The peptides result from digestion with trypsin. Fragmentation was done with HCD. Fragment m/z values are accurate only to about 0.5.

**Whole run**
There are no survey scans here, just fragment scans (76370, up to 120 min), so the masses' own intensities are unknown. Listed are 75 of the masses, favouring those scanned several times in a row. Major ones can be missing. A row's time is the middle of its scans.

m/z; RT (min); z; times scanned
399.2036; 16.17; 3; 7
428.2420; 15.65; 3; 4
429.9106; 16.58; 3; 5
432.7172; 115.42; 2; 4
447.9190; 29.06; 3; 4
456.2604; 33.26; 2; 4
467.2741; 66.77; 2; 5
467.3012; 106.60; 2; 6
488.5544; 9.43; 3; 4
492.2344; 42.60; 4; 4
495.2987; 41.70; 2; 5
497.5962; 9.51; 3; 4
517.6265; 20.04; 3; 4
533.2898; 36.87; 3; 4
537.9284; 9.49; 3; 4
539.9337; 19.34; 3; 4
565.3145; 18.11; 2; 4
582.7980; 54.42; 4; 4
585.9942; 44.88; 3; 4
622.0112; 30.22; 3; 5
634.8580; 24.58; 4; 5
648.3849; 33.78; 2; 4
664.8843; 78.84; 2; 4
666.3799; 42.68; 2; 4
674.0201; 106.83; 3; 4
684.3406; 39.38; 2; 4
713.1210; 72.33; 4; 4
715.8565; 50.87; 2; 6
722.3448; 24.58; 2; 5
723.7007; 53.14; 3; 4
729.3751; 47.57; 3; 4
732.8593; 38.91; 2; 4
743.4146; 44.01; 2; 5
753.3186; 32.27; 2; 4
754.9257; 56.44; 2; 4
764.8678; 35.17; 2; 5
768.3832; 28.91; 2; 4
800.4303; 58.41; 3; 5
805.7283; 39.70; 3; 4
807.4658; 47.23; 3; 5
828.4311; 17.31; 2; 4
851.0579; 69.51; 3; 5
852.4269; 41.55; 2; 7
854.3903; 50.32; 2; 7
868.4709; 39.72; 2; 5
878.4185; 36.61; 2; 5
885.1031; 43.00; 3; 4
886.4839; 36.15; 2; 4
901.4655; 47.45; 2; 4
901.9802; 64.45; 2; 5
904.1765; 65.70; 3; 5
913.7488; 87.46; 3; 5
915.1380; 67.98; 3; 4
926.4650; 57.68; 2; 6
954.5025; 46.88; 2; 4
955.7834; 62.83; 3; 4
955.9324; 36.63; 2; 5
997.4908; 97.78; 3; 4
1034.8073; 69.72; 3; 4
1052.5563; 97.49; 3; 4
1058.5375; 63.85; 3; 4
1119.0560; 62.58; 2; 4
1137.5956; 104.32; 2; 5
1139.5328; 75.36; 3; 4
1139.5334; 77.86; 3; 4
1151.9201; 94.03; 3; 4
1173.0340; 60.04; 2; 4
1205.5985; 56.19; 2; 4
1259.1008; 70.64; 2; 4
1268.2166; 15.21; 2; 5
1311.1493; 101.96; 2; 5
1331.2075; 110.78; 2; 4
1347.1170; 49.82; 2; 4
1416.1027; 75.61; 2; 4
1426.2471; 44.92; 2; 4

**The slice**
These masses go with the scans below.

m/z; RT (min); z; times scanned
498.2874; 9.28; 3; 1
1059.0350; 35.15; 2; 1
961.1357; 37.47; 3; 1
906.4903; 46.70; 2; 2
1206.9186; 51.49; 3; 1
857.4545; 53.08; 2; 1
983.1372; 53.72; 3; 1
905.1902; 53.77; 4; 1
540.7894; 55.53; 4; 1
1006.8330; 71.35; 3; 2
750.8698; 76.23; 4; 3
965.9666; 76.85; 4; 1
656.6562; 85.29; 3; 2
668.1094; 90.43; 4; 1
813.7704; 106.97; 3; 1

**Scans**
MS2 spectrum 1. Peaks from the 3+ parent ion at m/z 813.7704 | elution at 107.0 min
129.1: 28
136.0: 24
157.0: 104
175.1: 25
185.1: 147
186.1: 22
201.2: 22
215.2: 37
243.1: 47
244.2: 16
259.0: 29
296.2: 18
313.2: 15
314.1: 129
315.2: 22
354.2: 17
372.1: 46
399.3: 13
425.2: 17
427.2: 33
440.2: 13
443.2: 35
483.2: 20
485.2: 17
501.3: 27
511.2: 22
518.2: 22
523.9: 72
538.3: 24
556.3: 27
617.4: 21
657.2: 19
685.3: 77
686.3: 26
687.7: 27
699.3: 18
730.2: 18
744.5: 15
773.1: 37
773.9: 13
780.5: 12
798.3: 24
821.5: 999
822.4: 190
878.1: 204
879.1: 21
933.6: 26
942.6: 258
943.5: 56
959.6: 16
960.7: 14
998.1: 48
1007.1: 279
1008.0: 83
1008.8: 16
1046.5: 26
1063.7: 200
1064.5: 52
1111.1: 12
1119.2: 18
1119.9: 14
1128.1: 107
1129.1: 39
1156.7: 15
Assignments:
| m/z | ion |
|---|---|
| 175.1 | y1 |
| 372.1 | y7^2 |
| 1046.5 | y9 |
| 523.9 | y9^2 |
| 773.1 | y14^2 |
| 821.5 | y15^2 |
| 878.1 | y16^2 |
| 942.6 | y17^2 |
| 1007.1 | y18^2 |
| 1063.7 | y19^2 |
| 1128.1 | y20^2 |
| 185.1 | b2 |
| 314.1 | b3 |
| 427.2 | b4 |
| 556.3 | b5 |
| 685.3 | b6 |
| 798.3 | b7 |
| 998.1 | y18-H2O^2 |
| 538.3 | b5-H2O |
| 157.0 | a2 or y1-H2O |
| 686.3 | b6 M+1 |
Peptide: ALELEEIPGIVNDFRQAIANAR
Est. probability: 0.99
Next best: none found

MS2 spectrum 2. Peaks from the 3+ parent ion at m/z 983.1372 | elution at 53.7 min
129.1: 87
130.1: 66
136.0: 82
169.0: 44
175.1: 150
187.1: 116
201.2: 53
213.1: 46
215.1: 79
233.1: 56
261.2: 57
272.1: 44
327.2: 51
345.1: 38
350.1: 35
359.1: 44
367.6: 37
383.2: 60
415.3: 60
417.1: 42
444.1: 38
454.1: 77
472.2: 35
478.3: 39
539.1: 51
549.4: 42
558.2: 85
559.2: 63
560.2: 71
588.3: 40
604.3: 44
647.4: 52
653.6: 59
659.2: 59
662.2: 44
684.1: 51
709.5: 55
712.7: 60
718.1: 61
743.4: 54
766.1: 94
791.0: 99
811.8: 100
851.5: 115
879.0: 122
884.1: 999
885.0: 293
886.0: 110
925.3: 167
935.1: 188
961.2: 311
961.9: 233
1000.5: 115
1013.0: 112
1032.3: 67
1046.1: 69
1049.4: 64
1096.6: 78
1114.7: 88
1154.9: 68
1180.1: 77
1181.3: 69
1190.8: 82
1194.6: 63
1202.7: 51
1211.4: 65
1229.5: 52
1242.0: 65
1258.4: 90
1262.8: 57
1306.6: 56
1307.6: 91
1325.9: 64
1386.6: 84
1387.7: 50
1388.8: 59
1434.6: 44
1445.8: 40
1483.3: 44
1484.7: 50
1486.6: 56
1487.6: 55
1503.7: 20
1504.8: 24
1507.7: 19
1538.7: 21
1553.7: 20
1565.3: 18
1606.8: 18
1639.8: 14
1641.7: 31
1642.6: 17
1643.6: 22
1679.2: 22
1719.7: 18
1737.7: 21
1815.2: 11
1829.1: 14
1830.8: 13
Assignments:
| m/z | ion |
|---|---|
| 175.1 | y1 |
| 851.5 | y7 |
| 1306.6 | y11 |
| 129.1 | b2 |
| 327.2 | b7^2 |
| 1000.5 | b10 |
| 549.4 | b11^2 |
| 1641.7 | b16 |
| 935.1 | b18^2 |
| 1194.6 | b12-H2O |
| 1642.6 | b16 M+1 |
Peptide: AGDIAPKFSLPDQDGEQVN(deam)LTDFQGQR
Est. probability: 0.40
Next best: AGDIAPKFSLPDQDGEQVNLTDFQGQR isolated at M+1, 0.20; AGDIAPKFSLPDQDGEQ(deam)VNLTDFQGQR, 0.10; AGDIAPKFSLPDQ(deam)DGEQVNLTDFQGQR, 0.05; none of these, 0.25
Deamidation and a 13C precursor both add about 1 Da.

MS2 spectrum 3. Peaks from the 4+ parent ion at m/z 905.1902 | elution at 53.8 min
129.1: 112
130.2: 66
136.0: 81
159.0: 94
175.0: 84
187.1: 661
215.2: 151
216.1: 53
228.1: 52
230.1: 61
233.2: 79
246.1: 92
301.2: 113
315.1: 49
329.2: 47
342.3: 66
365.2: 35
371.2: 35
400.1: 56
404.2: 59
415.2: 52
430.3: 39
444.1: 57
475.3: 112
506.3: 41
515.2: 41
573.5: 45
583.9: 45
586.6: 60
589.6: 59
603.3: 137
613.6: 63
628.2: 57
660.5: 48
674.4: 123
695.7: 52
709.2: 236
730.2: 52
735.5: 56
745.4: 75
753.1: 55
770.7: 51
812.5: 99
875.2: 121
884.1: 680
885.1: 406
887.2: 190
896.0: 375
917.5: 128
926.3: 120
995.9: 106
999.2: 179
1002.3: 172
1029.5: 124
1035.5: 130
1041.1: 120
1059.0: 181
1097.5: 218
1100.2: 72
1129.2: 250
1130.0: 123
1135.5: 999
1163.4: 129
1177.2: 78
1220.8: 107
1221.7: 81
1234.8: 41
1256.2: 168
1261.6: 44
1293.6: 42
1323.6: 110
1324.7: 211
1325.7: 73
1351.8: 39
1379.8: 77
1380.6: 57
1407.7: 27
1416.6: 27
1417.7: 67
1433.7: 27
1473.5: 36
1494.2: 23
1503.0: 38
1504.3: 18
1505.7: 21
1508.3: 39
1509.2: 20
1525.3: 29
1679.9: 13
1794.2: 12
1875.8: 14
Assignments:
| m/z | ion |
|---|---|
| 175.0 | y1 |
| 246.1 | y2 |
| 404.2 | y4 |
| 475.3 | y5 |
| 603.3 | y6 |
| 674.4 | y7 |
| 917.5 | y9 |
| 1323.6 | y13 |
| 875.2 | y17^2 |
| 583.9 | y17^3 |
| 999.2 | y19^2 |
| 1163.4 | y22^2 |
| 1220.8 | y23^2 |
| 1256.2 | y24^2 |
| 1324.7 | y25^2 |
| 1503.0 | y28^2 |
| 1002.3 | y28^3 |
| 1035.5 | y29^3 |
| 1059.0 | y30^3 |
| 1135.5 | y32^3 |
| 215.2 | b2 |
| 444.1 | b4 |
| 515.2 | b5 |
| 1407.7 | b13 |
| 1508.3 | b28^2 |
| 228.1 | y2-H2O |
| 187.1 | a2 |
| 301.2 | a3 |
| 926.3 | y26^3 or b17-H2O^2 |
| 1029.5 | y29-H2O^3 or y29-NH3^3 |
| 136.0 | immonium Y |
| 159.0 | immonium W |
Peptide: TLNDAVEVKHADNTLTFGPRDGYADGWAQAGTAR
Est. probability: 0.99
Next best: none found

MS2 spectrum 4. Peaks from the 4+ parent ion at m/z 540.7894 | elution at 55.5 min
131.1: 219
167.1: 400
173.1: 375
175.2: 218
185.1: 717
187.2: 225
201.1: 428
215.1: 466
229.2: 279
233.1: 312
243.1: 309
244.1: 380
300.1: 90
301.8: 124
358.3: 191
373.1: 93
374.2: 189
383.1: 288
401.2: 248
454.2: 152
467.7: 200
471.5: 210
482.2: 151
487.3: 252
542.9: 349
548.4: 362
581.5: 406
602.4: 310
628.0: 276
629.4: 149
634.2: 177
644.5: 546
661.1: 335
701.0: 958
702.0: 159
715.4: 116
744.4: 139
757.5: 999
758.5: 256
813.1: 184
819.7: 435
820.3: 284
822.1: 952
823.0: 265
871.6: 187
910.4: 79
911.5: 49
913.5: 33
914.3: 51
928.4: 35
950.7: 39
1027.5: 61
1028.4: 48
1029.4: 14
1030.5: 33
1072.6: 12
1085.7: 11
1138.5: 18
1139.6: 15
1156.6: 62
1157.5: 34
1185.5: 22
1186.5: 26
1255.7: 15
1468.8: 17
Assignments:
| m/z | ion |
|---|---|
| 175.2 | y1 |
| 374.2 | y3 |
| 487.3 | y4 |
| 244.1 | y4^2 |
| 602.4 | y5 |
| 301.8 | y5^2 |
| 715.4 | y6 |
| 358.3 | y6^2 |
| 1030.5 | y9 |
| 1186.5 | y10 |
| 644.5 | y11^2 |
| 701.0 | y12^2 |
| 467.7 | y12^3 |
| 757.5 | y13^2 |
| 822.1 | y14^2 |
| 548.4 | y14^3 |
| 871.6 | y15^2 |
| 581.5 | y15^3 |
| 950.7 | y17^2 |
| 634.2 | y17^3 |
| 131.1 | b2^2 |
| 813.1 | y14-H2O^2 |
| 243.1 | b2-H2O |
| 300.1 | b3-H2O |
| 401.2 | b4-H2O |
| 629.4 | b6-H2O |
| 233.1 | a2 |
Peptide: EMGTVELLTREGEIDIAKR
Est. probability: 0.99
Next best: none found

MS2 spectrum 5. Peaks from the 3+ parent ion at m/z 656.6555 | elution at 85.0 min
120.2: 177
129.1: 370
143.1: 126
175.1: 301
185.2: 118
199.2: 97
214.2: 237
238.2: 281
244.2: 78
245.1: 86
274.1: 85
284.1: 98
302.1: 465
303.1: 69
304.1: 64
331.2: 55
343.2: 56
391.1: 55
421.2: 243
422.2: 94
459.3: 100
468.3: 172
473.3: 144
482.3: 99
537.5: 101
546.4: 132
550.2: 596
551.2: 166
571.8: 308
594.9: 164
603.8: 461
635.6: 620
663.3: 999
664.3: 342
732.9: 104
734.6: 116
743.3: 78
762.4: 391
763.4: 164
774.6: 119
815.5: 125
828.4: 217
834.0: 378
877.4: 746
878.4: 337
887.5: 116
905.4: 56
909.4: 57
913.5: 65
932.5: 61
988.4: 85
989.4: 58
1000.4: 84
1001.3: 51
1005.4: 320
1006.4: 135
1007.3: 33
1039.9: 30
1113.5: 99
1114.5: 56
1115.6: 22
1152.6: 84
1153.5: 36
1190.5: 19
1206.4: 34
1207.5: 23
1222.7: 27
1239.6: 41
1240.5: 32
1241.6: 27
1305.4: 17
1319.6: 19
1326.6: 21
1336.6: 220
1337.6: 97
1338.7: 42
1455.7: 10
Assignments:
| m/z | ion |
|---|---|
| 175.1 | y1 |
| 274.1 | y2 |
| 421.2 | y3 |
| 550.2 | y4 |
| 663.3 | y5 |
| 762.4 | y6 |
| 877.4 | y7 |
| 1005.4 | y8 |
| 1152.6 | y9 |
| 1239.6 | y10 |
| 1336.6 | y11 |
| 732.9 | y12^2 |
| 905.4 | y15^2 |
| 482.3 | b8^2 |
| 546.4 | b9^2 |
| 1206.4 | b10 |
| 1305.4 | b11 |
| 774.6 | b13^2 |
| 988.4 | y8-NH3 |
| 1222.7 | y10-NH3 |
| 473.3 | b8-H2O^2 |
| 537.5 | b9-H2O^2 |
| 594.9 | b10-H2O^2 |
| 603.8 | b10^2 or y15^3 |
| 120.2 | immonium F |
| 422.2 | y3 M+1 |
| 551.2 | y4 M+1 |
| 664.3 | y5 M+1 |
| 763.4 | y6 M+1 |
| 878.4 | y7 M+1 |
| 989.4 | y8-NH3 M+1 |
| 1006.4 | y8 M+1 |
| 1153.5 | y9 M+1 |
| 1207.5 | b10 M+1 |
| 1240.5 | y10 M+1 |
| 1337.6 | y11 M+1 |
Peptide: (fo)-METNKPSFQDVLEFVR
Est. probability: 0.70
Next best: none of these, 0.30

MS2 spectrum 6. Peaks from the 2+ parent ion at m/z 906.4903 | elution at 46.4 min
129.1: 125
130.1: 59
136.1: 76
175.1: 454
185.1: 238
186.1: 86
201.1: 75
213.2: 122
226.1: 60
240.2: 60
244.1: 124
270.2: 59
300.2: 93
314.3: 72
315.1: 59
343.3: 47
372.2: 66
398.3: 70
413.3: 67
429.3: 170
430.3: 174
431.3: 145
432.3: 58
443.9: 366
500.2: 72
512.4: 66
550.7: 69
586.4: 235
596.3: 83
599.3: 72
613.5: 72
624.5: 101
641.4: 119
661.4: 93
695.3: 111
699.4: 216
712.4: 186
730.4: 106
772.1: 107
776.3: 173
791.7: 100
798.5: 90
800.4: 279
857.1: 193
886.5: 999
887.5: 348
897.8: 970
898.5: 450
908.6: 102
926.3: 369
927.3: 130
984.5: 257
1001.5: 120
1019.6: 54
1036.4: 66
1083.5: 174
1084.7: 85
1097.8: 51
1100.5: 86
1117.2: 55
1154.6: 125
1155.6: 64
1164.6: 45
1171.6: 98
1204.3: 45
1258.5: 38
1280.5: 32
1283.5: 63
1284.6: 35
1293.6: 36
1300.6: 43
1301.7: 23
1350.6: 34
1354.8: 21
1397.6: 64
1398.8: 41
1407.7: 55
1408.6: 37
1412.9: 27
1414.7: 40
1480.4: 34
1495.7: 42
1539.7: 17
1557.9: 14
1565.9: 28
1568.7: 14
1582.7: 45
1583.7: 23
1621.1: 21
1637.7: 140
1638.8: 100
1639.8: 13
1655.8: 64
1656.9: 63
Assignments:
| m/z | ion |
|---|---|
| 175.1 | y1 |
| 886.5 | y8 |
| 443.9 | y8^2 |
| 1001.5 | y9 |
| 1100.5 | y10 |
| 550.7 | y10^2 |
| 1171.6 | y11 |
| 586.4 | y11^2 |
| 1300.6 | y12 |
| 1414.7 | y13 |
| 772.1 | y14^2 |
| 800.4 | y15^2 |
| 857.1 | y16^2 |
| 213.2 | b2 |
| 270.2 | b3 |
| 398.3 | b4 |
| 512.4 | b5 |
| 641.4 | b6 |
| 712.4 | b7 |
| 926.3 | b9 |
| 1637.7 | b16 |
| 314.3 | y2-NH3 |
| 699.4 | y6-NH3 |
| 798.5 | y7-NH3 |
| 984.5 | y9-NH3 |
| 1083.5 | y10-NH3 |
| 1154.6 | y11-NH3 |
| 1283.5 | y12-NH3 |
| 1397.6 | y13-NH3 |
| 1582.7 | y15-NH3 |
| 624.5 | b6-NH3 |
| 695.3 | b7-NH3 |
| 908.6 | b9-H2O |
| 1280.5 | b13-NH3 |
| 1350.6 | b14-H2O |
| 185.1 | a2 |
| 613.5 | a6 |
| 897.8 | precursor-H2O^2 |
| 887.5 | y8 M+1 |
| 927.3 | b9 M+1 |
| 1084.7 | y10-NH3 M+1 |
| 1284.6 | y12-NH3 M+1 |
| 1301.7 | y12 M+1 |
| 1398.8 | y13-NH3 M+1 |
| 1583.7 | y15-NH3 M+1 |
| 1638.8 | b16 M+1 |
Peptide: VIGQNEAVDAVSNAIRR
Est. probability: 0.99
Next best: none found

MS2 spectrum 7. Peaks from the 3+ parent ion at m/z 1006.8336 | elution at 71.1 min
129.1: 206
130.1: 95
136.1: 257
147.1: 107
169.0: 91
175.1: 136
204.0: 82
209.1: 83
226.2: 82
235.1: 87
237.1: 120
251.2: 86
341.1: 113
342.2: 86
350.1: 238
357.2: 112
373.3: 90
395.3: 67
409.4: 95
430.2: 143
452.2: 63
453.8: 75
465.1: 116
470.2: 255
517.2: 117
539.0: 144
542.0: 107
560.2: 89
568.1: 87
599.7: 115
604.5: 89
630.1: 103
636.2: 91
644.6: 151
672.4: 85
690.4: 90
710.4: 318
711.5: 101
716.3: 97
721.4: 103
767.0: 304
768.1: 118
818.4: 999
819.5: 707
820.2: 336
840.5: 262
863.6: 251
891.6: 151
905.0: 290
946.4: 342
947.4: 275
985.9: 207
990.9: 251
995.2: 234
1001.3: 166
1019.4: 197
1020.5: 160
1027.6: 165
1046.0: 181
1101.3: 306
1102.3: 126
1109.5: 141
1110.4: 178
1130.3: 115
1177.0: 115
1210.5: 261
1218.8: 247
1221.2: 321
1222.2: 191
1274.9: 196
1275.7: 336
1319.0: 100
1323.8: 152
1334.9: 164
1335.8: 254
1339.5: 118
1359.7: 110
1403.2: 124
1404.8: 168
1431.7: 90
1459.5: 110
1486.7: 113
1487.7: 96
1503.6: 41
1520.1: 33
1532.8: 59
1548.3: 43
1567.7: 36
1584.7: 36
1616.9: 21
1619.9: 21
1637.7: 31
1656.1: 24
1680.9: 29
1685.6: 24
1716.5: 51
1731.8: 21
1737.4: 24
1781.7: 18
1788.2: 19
Assignments:
| m/z | ion |
|---|---|
| 175.1 | y1 |
| 721.4 | y7 |
| 818.4 | y8 |
| 946.4 | y9 |
| 1109.5 | y10 |
| 1210.5 | y11 |
| 1339.5 | y12 |
| 1486.7 | y13 |
| 350.1 | b3 |
| 465.1 | b4 |
| 636.2 | b6 |
| 710.4 | b13^2 |
| 1532.8 | b14 |
| 767.0 | b14^2 |
| 840.5 | b15^2 |
| 905.0 | b16^2 |
| 1101.3 | b19^2 |
| 716.3 | b7-NH3 |
| 136.1 | immonium Y |
| 1487.7 | y13 M+1 |
Peptide: LVHN(deam)GNPNRTLAMIFETYQPGTTTGER
Est. probability: 0.95
Next best: none found

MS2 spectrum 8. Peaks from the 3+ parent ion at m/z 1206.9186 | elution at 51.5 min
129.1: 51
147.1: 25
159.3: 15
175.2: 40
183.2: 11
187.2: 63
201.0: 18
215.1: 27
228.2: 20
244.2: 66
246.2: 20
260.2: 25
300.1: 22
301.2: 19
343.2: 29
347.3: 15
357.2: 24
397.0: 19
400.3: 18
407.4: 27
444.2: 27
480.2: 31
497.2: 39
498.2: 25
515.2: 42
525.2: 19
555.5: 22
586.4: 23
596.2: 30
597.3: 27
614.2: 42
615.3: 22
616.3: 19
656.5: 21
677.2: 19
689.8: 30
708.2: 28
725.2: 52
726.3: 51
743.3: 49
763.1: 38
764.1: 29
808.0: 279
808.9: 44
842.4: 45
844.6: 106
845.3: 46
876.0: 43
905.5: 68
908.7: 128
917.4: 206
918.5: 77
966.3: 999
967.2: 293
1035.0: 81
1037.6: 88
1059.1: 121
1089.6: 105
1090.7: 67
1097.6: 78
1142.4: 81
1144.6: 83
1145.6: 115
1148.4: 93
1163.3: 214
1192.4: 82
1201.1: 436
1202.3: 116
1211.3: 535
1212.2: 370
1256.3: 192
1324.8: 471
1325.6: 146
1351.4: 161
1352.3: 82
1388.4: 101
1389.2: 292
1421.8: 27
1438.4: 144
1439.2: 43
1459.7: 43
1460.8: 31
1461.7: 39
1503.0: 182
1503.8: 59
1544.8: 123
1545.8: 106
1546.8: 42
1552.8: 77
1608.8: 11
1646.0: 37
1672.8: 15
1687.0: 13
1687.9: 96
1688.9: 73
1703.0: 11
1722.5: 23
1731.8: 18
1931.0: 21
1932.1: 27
Assignments:
| m/z | ion |
|---|---|
| 175.2 | y1 |
| 246.2 | y2 |
| 347.3 | y3 |
| 917.4 | y9 |
| 1163.3 | y22^2 |
| 1256.3 | y24^2 |
| 1324.8 | y25^2 |
| 1388.4 | y26^2 |
| 1503.0 | y28^2 |
| 1059.1 | y30^3 |
| 215.1 | b2 |
| 444.2 | b4 |
| 515.2 | b5 |
| 614.2 | b6 |
| 743.3 | b7 |
| 1148.4 | b21^2 |
| 1351.4 | b25^2 |
| 1722.5 | b33^2 |
| 228.2 | y2-H2O |
| 656.5 | y7-H2O |
| 497.2 | b5-H2O |
| 1089.6 | b10-H2O |
| 187.2 | a2 |
| 1438.4 | y27^2 or y14 |
| 615.3 | b6 M+1 |
| 918.5 | y9 M+1 |
Peptide: TLNDAVEVKHADNTLTFGPRDGYADGWAQAGTAR isolated at M+1
Est. probability: 0.85
Next best: none of these, 0.15

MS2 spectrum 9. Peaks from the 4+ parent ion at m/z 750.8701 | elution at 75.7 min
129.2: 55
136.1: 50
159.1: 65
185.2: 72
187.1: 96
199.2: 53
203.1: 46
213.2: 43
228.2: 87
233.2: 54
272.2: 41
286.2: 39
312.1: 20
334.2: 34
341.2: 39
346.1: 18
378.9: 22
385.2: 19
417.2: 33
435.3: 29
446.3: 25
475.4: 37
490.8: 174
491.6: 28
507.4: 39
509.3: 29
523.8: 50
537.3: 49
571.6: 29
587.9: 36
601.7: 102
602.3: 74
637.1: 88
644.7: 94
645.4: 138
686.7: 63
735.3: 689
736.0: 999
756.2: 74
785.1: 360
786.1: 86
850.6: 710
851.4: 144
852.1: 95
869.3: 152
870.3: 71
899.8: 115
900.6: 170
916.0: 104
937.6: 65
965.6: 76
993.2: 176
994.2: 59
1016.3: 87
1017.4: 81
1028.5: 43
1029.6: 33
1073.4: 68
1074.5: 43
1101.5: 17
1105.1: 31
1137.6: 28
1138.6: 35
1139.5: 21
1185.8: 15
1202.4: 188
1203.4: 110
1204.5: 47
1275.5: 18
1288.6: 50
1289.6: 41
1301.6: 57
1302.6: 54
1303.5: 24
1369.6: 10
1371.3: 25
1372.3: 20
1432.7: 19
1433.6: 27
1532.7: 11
Assignments:
| m/z | ion |
|---|---|
| 417.2 | y4 |
| 507.4 | y9^2 |
| 735.3 | y13^2 |
| 490.8 | y13^3 |
| 785.1 | y14^2 |
| 850.6 | y15^2 |
| 899.8 | y16^2 |
| 993.2 | y18^2 |
| 756.2 | b6 |
| 869.3 | b7 |
| 435.3 | b7^2 |
| 1016.3 | b8 |
| 1073.4 | b9 |
| 537.3 | b9^2 |
| 1202.4 | b10 |
| 601.7 | b10^2 |
| 1301.6 | b11 |
| 1432.7 | b12 |
| 233.2 | b2-H2O |
| 852.1 | b7-NH3 |
| 870.3 | b7 M+1 |
| 1074.5 | b9 M+1 |
| 1203.4 | b10 M+1 |
| 1302.6 | b11 M+1 |
Peptide: LHNM(ox)EDLFGEVMVPTEEVVEIRGGQR
Est. probability: 0.99
Next best: none found

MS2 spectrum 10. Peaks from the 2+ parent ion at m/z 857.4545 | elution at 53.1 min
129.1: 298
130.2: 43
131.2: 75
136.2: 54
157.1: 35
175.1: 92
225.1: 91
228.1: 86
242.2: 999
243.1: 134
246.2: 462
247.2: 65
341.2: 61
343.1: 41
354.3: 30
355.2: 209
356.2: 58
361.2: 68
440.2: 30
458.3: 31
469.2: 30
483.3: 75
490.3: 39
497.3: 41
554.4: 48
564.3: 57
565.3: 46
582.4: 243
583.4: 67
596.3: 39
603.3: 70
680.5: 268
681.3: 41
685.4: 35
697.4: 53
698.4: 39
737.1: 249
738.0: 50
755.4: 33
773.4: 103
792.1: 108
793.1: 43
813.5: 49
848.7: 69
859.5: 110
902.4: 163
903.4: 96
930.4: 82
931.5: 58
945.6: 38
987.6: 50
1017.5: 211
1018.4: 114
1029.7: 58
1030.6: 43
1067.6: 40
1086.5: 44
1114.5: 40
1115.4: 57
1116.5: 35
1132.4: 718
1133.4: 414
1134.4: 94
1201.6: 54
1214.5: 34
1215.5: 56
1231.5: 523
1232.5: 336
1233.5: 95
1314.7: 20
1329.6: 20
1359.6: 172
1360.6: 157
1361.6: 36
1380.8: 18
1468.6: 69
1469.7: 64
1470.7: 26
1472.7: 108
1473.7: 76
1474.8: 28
Assignments:
| m/z | ion |
|---|---|
| 175.1 | y1 |
| 246.2 | y2 |
| 361.2 | y3 |
| 490.3 | y4 |
| 603.3 | y5 |
| 773.4 | y7 |
| 902.4 | y8 |
| 1017.5 | y9 |
| 1132.4 | y10 |
| 1231.5 | y11 |
| 1359.6 | y12 |
| 680.5 | y12^2 |
| 1472.7 | y13 |
| 737.1 | y13^2 |
| 242.2 | b2 |
| 355.2 | b3 |
| 483.3 | b4 |
| 582.4 | b5 |
| 697.4 | b6 |
| 1468.6 | b13 |
| 157.1 | y1-H2O |
| 228.1 | y2-H2O |
| 343.1 | y3-H2O |
| 755.4 | y7-H2O |
| 1114.5 | y10-H2O |
| 1115.4 | y10-NH3 |
| 1214.5 | y11-NH3 |
| 792.1 | y14-H2O^2 |
| 225.1 | b2-NH3 |
| 564.3 | b5-H2O |
| 554.4 | a5 |
| 356.2 | b3 M+1 |
| 583.4 | b5 M+1 |
| 903.4 | y8 M+1 |
| 1018.4 | y9 M+1 |
| 1116.5 | y10-NH3 M+1 |
| 1133.4 | y10 M+1 |
| 1232.5 | y11 M+1 |
| 1360.6 | y12 M+1 |
| 1469.7 | b13 M+1 |
| 1473.7 | y13 M+1 |
Peptide: LQIKVN(deam)DEGIIEDAR
Est. probability: 0.99
Next best: none found

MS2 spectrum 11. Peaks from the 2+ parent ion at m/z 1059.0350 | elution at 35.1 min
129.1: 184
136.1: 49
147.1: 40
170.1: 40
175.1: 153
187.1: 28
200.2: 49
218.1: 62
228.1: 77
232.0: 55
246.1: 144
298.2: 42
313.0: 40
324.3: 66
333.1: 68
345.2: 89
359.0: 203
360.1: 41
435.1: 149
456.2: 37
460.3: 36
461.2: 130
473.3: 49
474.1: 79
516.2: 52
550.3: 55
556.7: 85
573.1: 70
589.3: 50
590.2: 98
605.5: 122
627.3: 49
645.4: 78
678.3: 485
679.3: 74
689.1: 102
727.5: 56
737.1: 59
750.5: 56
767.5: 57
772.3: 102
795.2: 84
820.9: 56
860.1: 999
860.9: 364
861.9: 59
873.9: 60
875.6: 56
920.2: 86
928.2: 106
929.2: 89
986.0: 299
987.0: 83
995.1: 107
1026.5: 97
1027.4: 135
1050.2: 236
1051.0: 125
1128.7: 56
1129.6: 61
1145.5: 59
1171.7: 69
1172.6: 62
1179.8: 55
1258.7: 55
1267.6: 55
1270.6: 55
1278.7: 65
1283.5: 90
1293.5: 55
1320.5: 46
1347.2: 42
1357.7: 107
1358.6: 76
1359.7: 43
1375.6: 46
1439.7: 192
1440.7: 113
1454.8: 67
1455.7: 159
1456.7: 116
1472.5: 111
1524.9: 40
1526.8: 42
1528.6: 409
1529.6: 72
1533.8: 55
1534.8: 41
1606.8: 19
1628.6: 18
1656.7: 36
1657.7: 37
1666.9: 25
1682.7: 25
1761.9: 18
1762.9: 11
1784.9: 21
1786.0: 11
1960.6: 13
Assignments:
| m/z | ion |
|---|---|
| 147.1 | y1 |
| 333.1 | y3 |
| 461.2 | y4 |
| 645.4 | y6 |
| 1439.7 | y14 |
| 1682.7 | y16 |
| 435.1 | b3 |
| 678.3 | b5 |
| 1145.5 | b10 |
| 1258.7 | b11 |
| 1357.7 | b12 |
| 1472.5 | b13 |
| 772.3 | b14^2 |
| 1656.7 | b15 |
| 1784.9 | b16 |
| 986.0 | b18^2 |
| 1454.8 | b13-H2O |
| 1455.7 | b13-NH3 |
| 1526.8 | b14-NH3 |
| 129.1 | a1 or y1-H2O |
| 1050.2 | precursor-H2O^2 |
| 136.1 | immonium Y |
| 679.3 | b5 M+1 |
| 1358.6 | b12 M+1 |
| 1440.7 | y14 M+1 |
| 1456.7 | b13-NH3 M+1 |
| 1657.7 | b15 M+1 |
| 1786.0 | b16 M+1 |
Peptide: RYDQDPANQGIVDALKADK
Est. probability: 0.99
Next best: none found

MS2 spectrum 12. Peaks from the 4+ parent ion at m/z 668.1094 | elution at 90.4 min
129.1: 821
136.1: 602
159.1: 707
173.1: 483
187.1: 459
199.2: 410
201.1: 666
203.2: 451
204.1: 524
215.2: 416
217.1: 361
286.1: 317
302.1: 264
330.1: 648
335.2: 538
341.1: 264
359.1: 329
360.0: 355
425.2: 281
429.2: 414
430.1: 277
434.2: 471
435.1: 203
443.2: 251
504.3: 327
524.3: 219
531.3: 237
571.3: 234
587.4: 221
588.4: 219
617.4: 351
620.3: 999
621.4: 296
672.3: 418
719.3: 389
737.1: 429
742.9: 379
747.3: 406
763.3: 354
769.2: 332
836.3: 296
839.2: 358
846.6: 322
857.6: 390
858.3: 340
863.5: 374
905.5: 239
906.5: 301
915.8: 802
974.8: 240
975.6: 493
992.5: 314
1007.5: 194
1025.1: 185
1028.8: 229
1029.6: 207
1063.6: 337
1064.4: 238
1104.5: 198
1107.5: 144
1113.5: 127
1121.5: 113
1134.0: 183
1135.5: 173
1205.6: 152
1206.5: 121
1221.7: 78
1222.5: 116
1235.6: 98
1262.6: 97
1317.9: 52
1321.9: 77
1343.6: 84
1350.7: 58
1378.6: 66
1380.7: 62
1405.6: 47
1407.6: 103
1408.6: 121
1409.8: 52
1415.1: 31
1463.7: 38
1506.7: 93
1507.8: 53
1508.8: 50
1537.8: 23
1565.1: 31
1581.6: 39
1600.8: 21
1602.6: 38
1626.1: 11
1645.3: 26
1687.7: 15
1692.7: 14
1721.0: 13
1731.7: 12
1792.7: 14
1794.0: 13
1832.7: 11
Assignments:
| m/z | ion |
|---|---|
| 204.1 | y2 |
| 335.2 | y3 |
| 434.2 | y4 |
| 620.3 | y5 |
| 719.3 | y6 |
| 905.5 | y8 |
| 992.5 | y9 |
| 1121.5 | y10 |
| 1063.6 | y19^2 |
| 1113.5 | y20^2 |
| 201.1 | b2 |
| 330.1 | b3 |
| 443.2 | b4 |
| 1205.6 | b11 |
| 974.8 | b18^2 |
| 129.1 | y1-H2O |
| 1104.5 | y10-NH3 |
| 425.2 | b4-H2O |
| 524.3 | b5-H2O |
| 173.1 | a2 |
| 302.1 | a3 |
| 571.3 | a6 |
| 159.1 | immonium W |
| 621.4 | y5 M+1 |
| 1206.5 | b11 M+1 |
Peptide: LSELVGLDIKHLDLESGEVWVMGK isolated at M+2
Est. probability: 0.90
Next best: LSELVGLDIKHLDLDTGEVWVMGK isolated at M+2, 0.10
More than one sequence is compatible with the scan.

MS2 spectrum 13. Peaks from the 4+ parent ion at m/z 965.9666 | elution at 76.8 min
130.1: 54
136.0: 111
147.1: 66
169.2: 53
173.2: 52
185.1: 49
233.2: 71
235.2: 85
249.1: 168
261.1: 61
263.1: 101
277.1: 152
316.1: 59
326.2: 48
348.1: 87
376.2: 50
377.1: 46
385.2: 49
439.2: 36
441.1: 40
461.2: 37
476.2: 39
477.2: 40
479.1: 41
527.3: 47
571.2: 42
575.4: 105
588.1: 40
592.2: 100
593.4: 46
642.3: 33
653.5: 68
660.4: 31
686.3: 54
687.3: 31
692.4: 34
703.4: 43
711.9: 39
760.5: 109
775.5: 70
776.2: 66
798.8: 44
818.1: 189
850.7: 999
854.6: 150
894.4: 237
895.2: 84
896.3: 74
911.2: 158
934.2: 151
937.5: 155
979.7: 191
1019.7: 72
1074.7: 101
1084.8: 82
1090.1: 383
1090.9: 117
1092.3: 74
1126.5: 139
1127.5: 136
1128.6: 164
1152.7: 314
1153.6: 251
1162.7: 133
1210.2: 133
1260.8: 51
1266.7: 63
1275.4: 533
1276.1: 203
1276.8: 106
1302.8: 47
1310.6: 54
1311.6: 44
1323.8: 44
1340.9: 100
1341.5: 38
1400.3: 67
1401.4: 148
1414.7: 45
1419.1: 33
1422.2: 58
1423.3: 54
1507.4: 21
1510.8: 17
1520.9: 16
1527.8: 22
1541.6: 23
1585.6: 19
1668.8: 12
Assignments:
| m/z | ion |
|---|---|
| 575.4 | y10^2 |
| 711.9 | y13^2 |
| 760.5 | y14^2 |
| 854.6 | y16^2 |
| 911.2 | y17^2 |
| 979.7 | y18^2 |
| 1162.7 | y22^2 |
| 818.1 | y24^3 |
| 1275.4 | y25^2 |
| 850.7 | y25^3 |
| 1340.9 | y26^2 |
| 894.4 | y26^3 |
| 1090.1 | y31^3 |
| 1128.6 | y32^3 |
| 277.1 | b2 |
| 348.1 | b3 |
| 477.2 | b4 |
| 592.2 | b5 |
| 1310.6 | b11 |
| 1210.2 | b23-H2O^2 |
| 249.1 | a2 |
| 136.0 | immonium Y |
| 593.4 | b5 M+1 |
| 1311.6 | b11 M+1 |
Peptide: IYAEDPDNNFMPGAGPLVHLSTPSADMSTRIETGVR isolated at M+2
Est. probability: 0.90
Next best: none found

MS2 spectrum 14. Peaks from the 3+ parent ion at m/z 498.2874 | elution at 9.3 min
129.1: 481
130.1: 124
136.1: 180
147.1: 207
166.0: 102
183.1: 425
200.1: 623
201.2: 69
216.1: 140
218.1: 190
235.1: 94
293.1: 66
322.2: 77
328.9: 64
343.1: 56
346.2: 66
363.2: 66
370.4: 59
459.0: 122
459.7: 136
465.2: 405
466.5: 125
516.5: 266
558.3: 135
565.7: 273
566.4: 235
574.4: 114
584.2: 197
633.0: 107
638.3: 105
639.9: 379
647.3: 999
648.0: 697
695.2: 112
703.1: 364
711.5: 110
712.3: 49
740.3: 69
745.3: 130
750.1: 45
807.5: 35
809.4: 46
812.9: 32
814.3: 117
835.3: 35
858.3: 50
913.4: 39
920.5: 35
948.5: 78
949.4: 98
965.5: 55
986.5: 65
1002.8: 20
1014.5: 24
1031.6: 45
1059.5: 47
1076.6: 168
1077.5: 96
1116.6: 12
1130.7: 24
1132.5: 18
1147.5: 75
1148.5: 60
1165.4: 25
Assignments:
| m/z | ion |
|---|---|
| 147.1 | y1 |
| 218.1 | y2 |
| 346.2 | y3 |
| 1031.6 | y9 |
| 516.5 | y9^2 |
| 1130.7 | y10 |
| 647.3 | y11^2 |
| 711.5 | y12^2 |
| 200.1 | b2 |
| 363.2 | b3 |
| 1147.5 | b10 |
| 574.4 | b10^2 |
| 129.1 | y1-H2O |
| 183.1 | b2-NH3 |
| 638.3 | b11^2 or y11-H2O^2 |
| 136.1 | immonium Y |
| 1148.5 | b10 M+1 |
Peptide: AQYVVTRDTIKAK
Est. probability: 0.99
Next best: none found

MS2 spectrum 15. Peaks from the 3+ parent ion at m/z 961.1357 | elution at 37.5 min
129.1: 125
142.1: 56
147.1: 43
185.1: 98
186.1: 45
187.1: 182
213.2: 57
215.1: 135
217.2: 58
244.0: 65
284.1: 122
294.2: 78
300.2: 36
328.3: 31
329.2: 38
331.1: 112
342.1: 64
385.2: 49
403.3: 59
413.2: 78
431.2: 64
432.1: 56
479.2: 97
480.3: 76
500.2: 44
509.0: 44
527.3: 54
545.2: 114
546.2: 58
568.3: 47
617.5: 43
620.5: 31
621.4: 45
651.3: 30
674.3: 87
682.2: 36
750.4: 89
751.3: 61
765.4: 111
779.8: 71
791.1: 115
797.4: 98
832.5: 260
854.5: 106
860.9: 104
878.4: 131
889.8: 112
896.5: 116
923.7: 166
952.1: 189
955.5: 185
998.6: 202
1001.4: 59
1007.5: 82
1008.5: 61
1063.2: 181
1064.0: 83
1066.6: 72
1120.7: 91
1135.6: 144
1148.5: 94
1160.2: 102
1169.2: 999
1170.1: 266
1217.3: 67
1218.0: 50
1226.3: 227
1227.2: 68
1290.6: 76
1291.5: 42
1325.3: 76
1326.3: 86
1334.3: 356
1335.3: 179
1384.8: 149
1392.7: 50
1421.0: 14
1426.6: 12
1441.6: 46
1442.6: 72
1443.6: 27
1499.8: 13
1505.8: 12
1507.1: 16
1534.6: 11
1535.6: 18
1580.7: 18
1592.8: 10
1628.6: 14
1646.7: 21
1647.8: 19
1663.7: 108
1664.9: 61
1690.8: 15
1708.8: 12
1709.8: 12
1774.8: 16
Assignments:
| m/z | ion |
|---|---|
| 147.1 | y1 |
| 651.3 | y5 |
| 765.4 | y6 |
| 878.4 | y7 |
| 1007.5 | y8 |
| 1135.6 | y9 |
| 568.3 | y9^2 |
| 1392.7 | y12 |
| 1663.7 | y15 |
| 832.5 | y15^2 |
| 896.5 | y16^2 |
| 998.6 | y18^2 |
| 1063.2 | y19^2 |
| 1120.7 | y20^2 |
| 1169.2 | y21^2 |
| 1226.3 | y22^2 |
| 1290.6 | y23^2 |
| 860.9 | y23^3 |
| 1334.3 | y24^2 |
| 889.8 | y24^3 |
| 1384.8 | y25^2 |
| 923.7 | y25^3 |
| 215.1 | b2 |
| 431.2 | b4 |
| 545.2 | b5 |
| 129.1 | y1-H2O |
| 331.1 | y3-NH3 |
| 1646.7 | y15-NH3 |
| 1160.2 | y21-H2O^2 |
| 284.1 | b3-H2O |
| 413.2 | b4-H2O |
| 527.3 | b5-H2O |
| 187.1 | a2 |
| 1008.5 | y8 M+1 |
Peptide: ITSENPDEGFKPSSGTVQELNFRSNK
Est. probability: 0.99
Next best: none found

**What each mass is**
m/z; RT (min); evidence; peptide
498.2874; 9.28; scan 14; AQYVVTRDTIKAK
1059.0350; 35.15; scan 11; RYDQDPANQGIVDALKADK
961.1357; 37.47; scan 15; ITSENPDEGFKPSSGTVQELNFRSNK
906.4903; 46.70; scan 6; VIGQNEAVDAVSNAIRR
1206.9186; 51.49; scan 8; TLNDAVEVKHADNTLTFGPRDGYADGWAQAGTAR isolated at M+1
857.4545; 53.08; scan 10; LQIKVN(deam)DEGIIEDAR
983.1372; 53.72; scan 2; AGDIAPKFSLPDQDGEQVN(deam)LTDFQGQR (only a guess)
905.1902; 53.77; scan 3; TLNDAVEVKHADNTLTFGPRDGYADGWAQAGTAR
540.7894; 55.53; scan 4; EMGTVELLTREGEIDIAKR
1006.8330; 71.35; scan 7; LVHN(deam)GNPNRTLAMIFETYQPGTTTGER
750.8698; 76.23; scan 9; LHNM(ox)EDLFGEVMVPTEEVVEIRGGQR
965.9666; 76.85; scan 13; IYAEDPDNNFMPGAGPLVHLSTPSADMSTRIETGVR isolated at M+2
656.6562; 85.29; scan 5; (fo)-METNKPSFQDVLEFVR (uncertain)
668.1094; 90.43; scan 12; LSELVGLDIKHLDLESGEVWVMGK isolated at M+2
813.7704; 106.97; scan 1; ALELEEIPGIVNDFRQAIANAR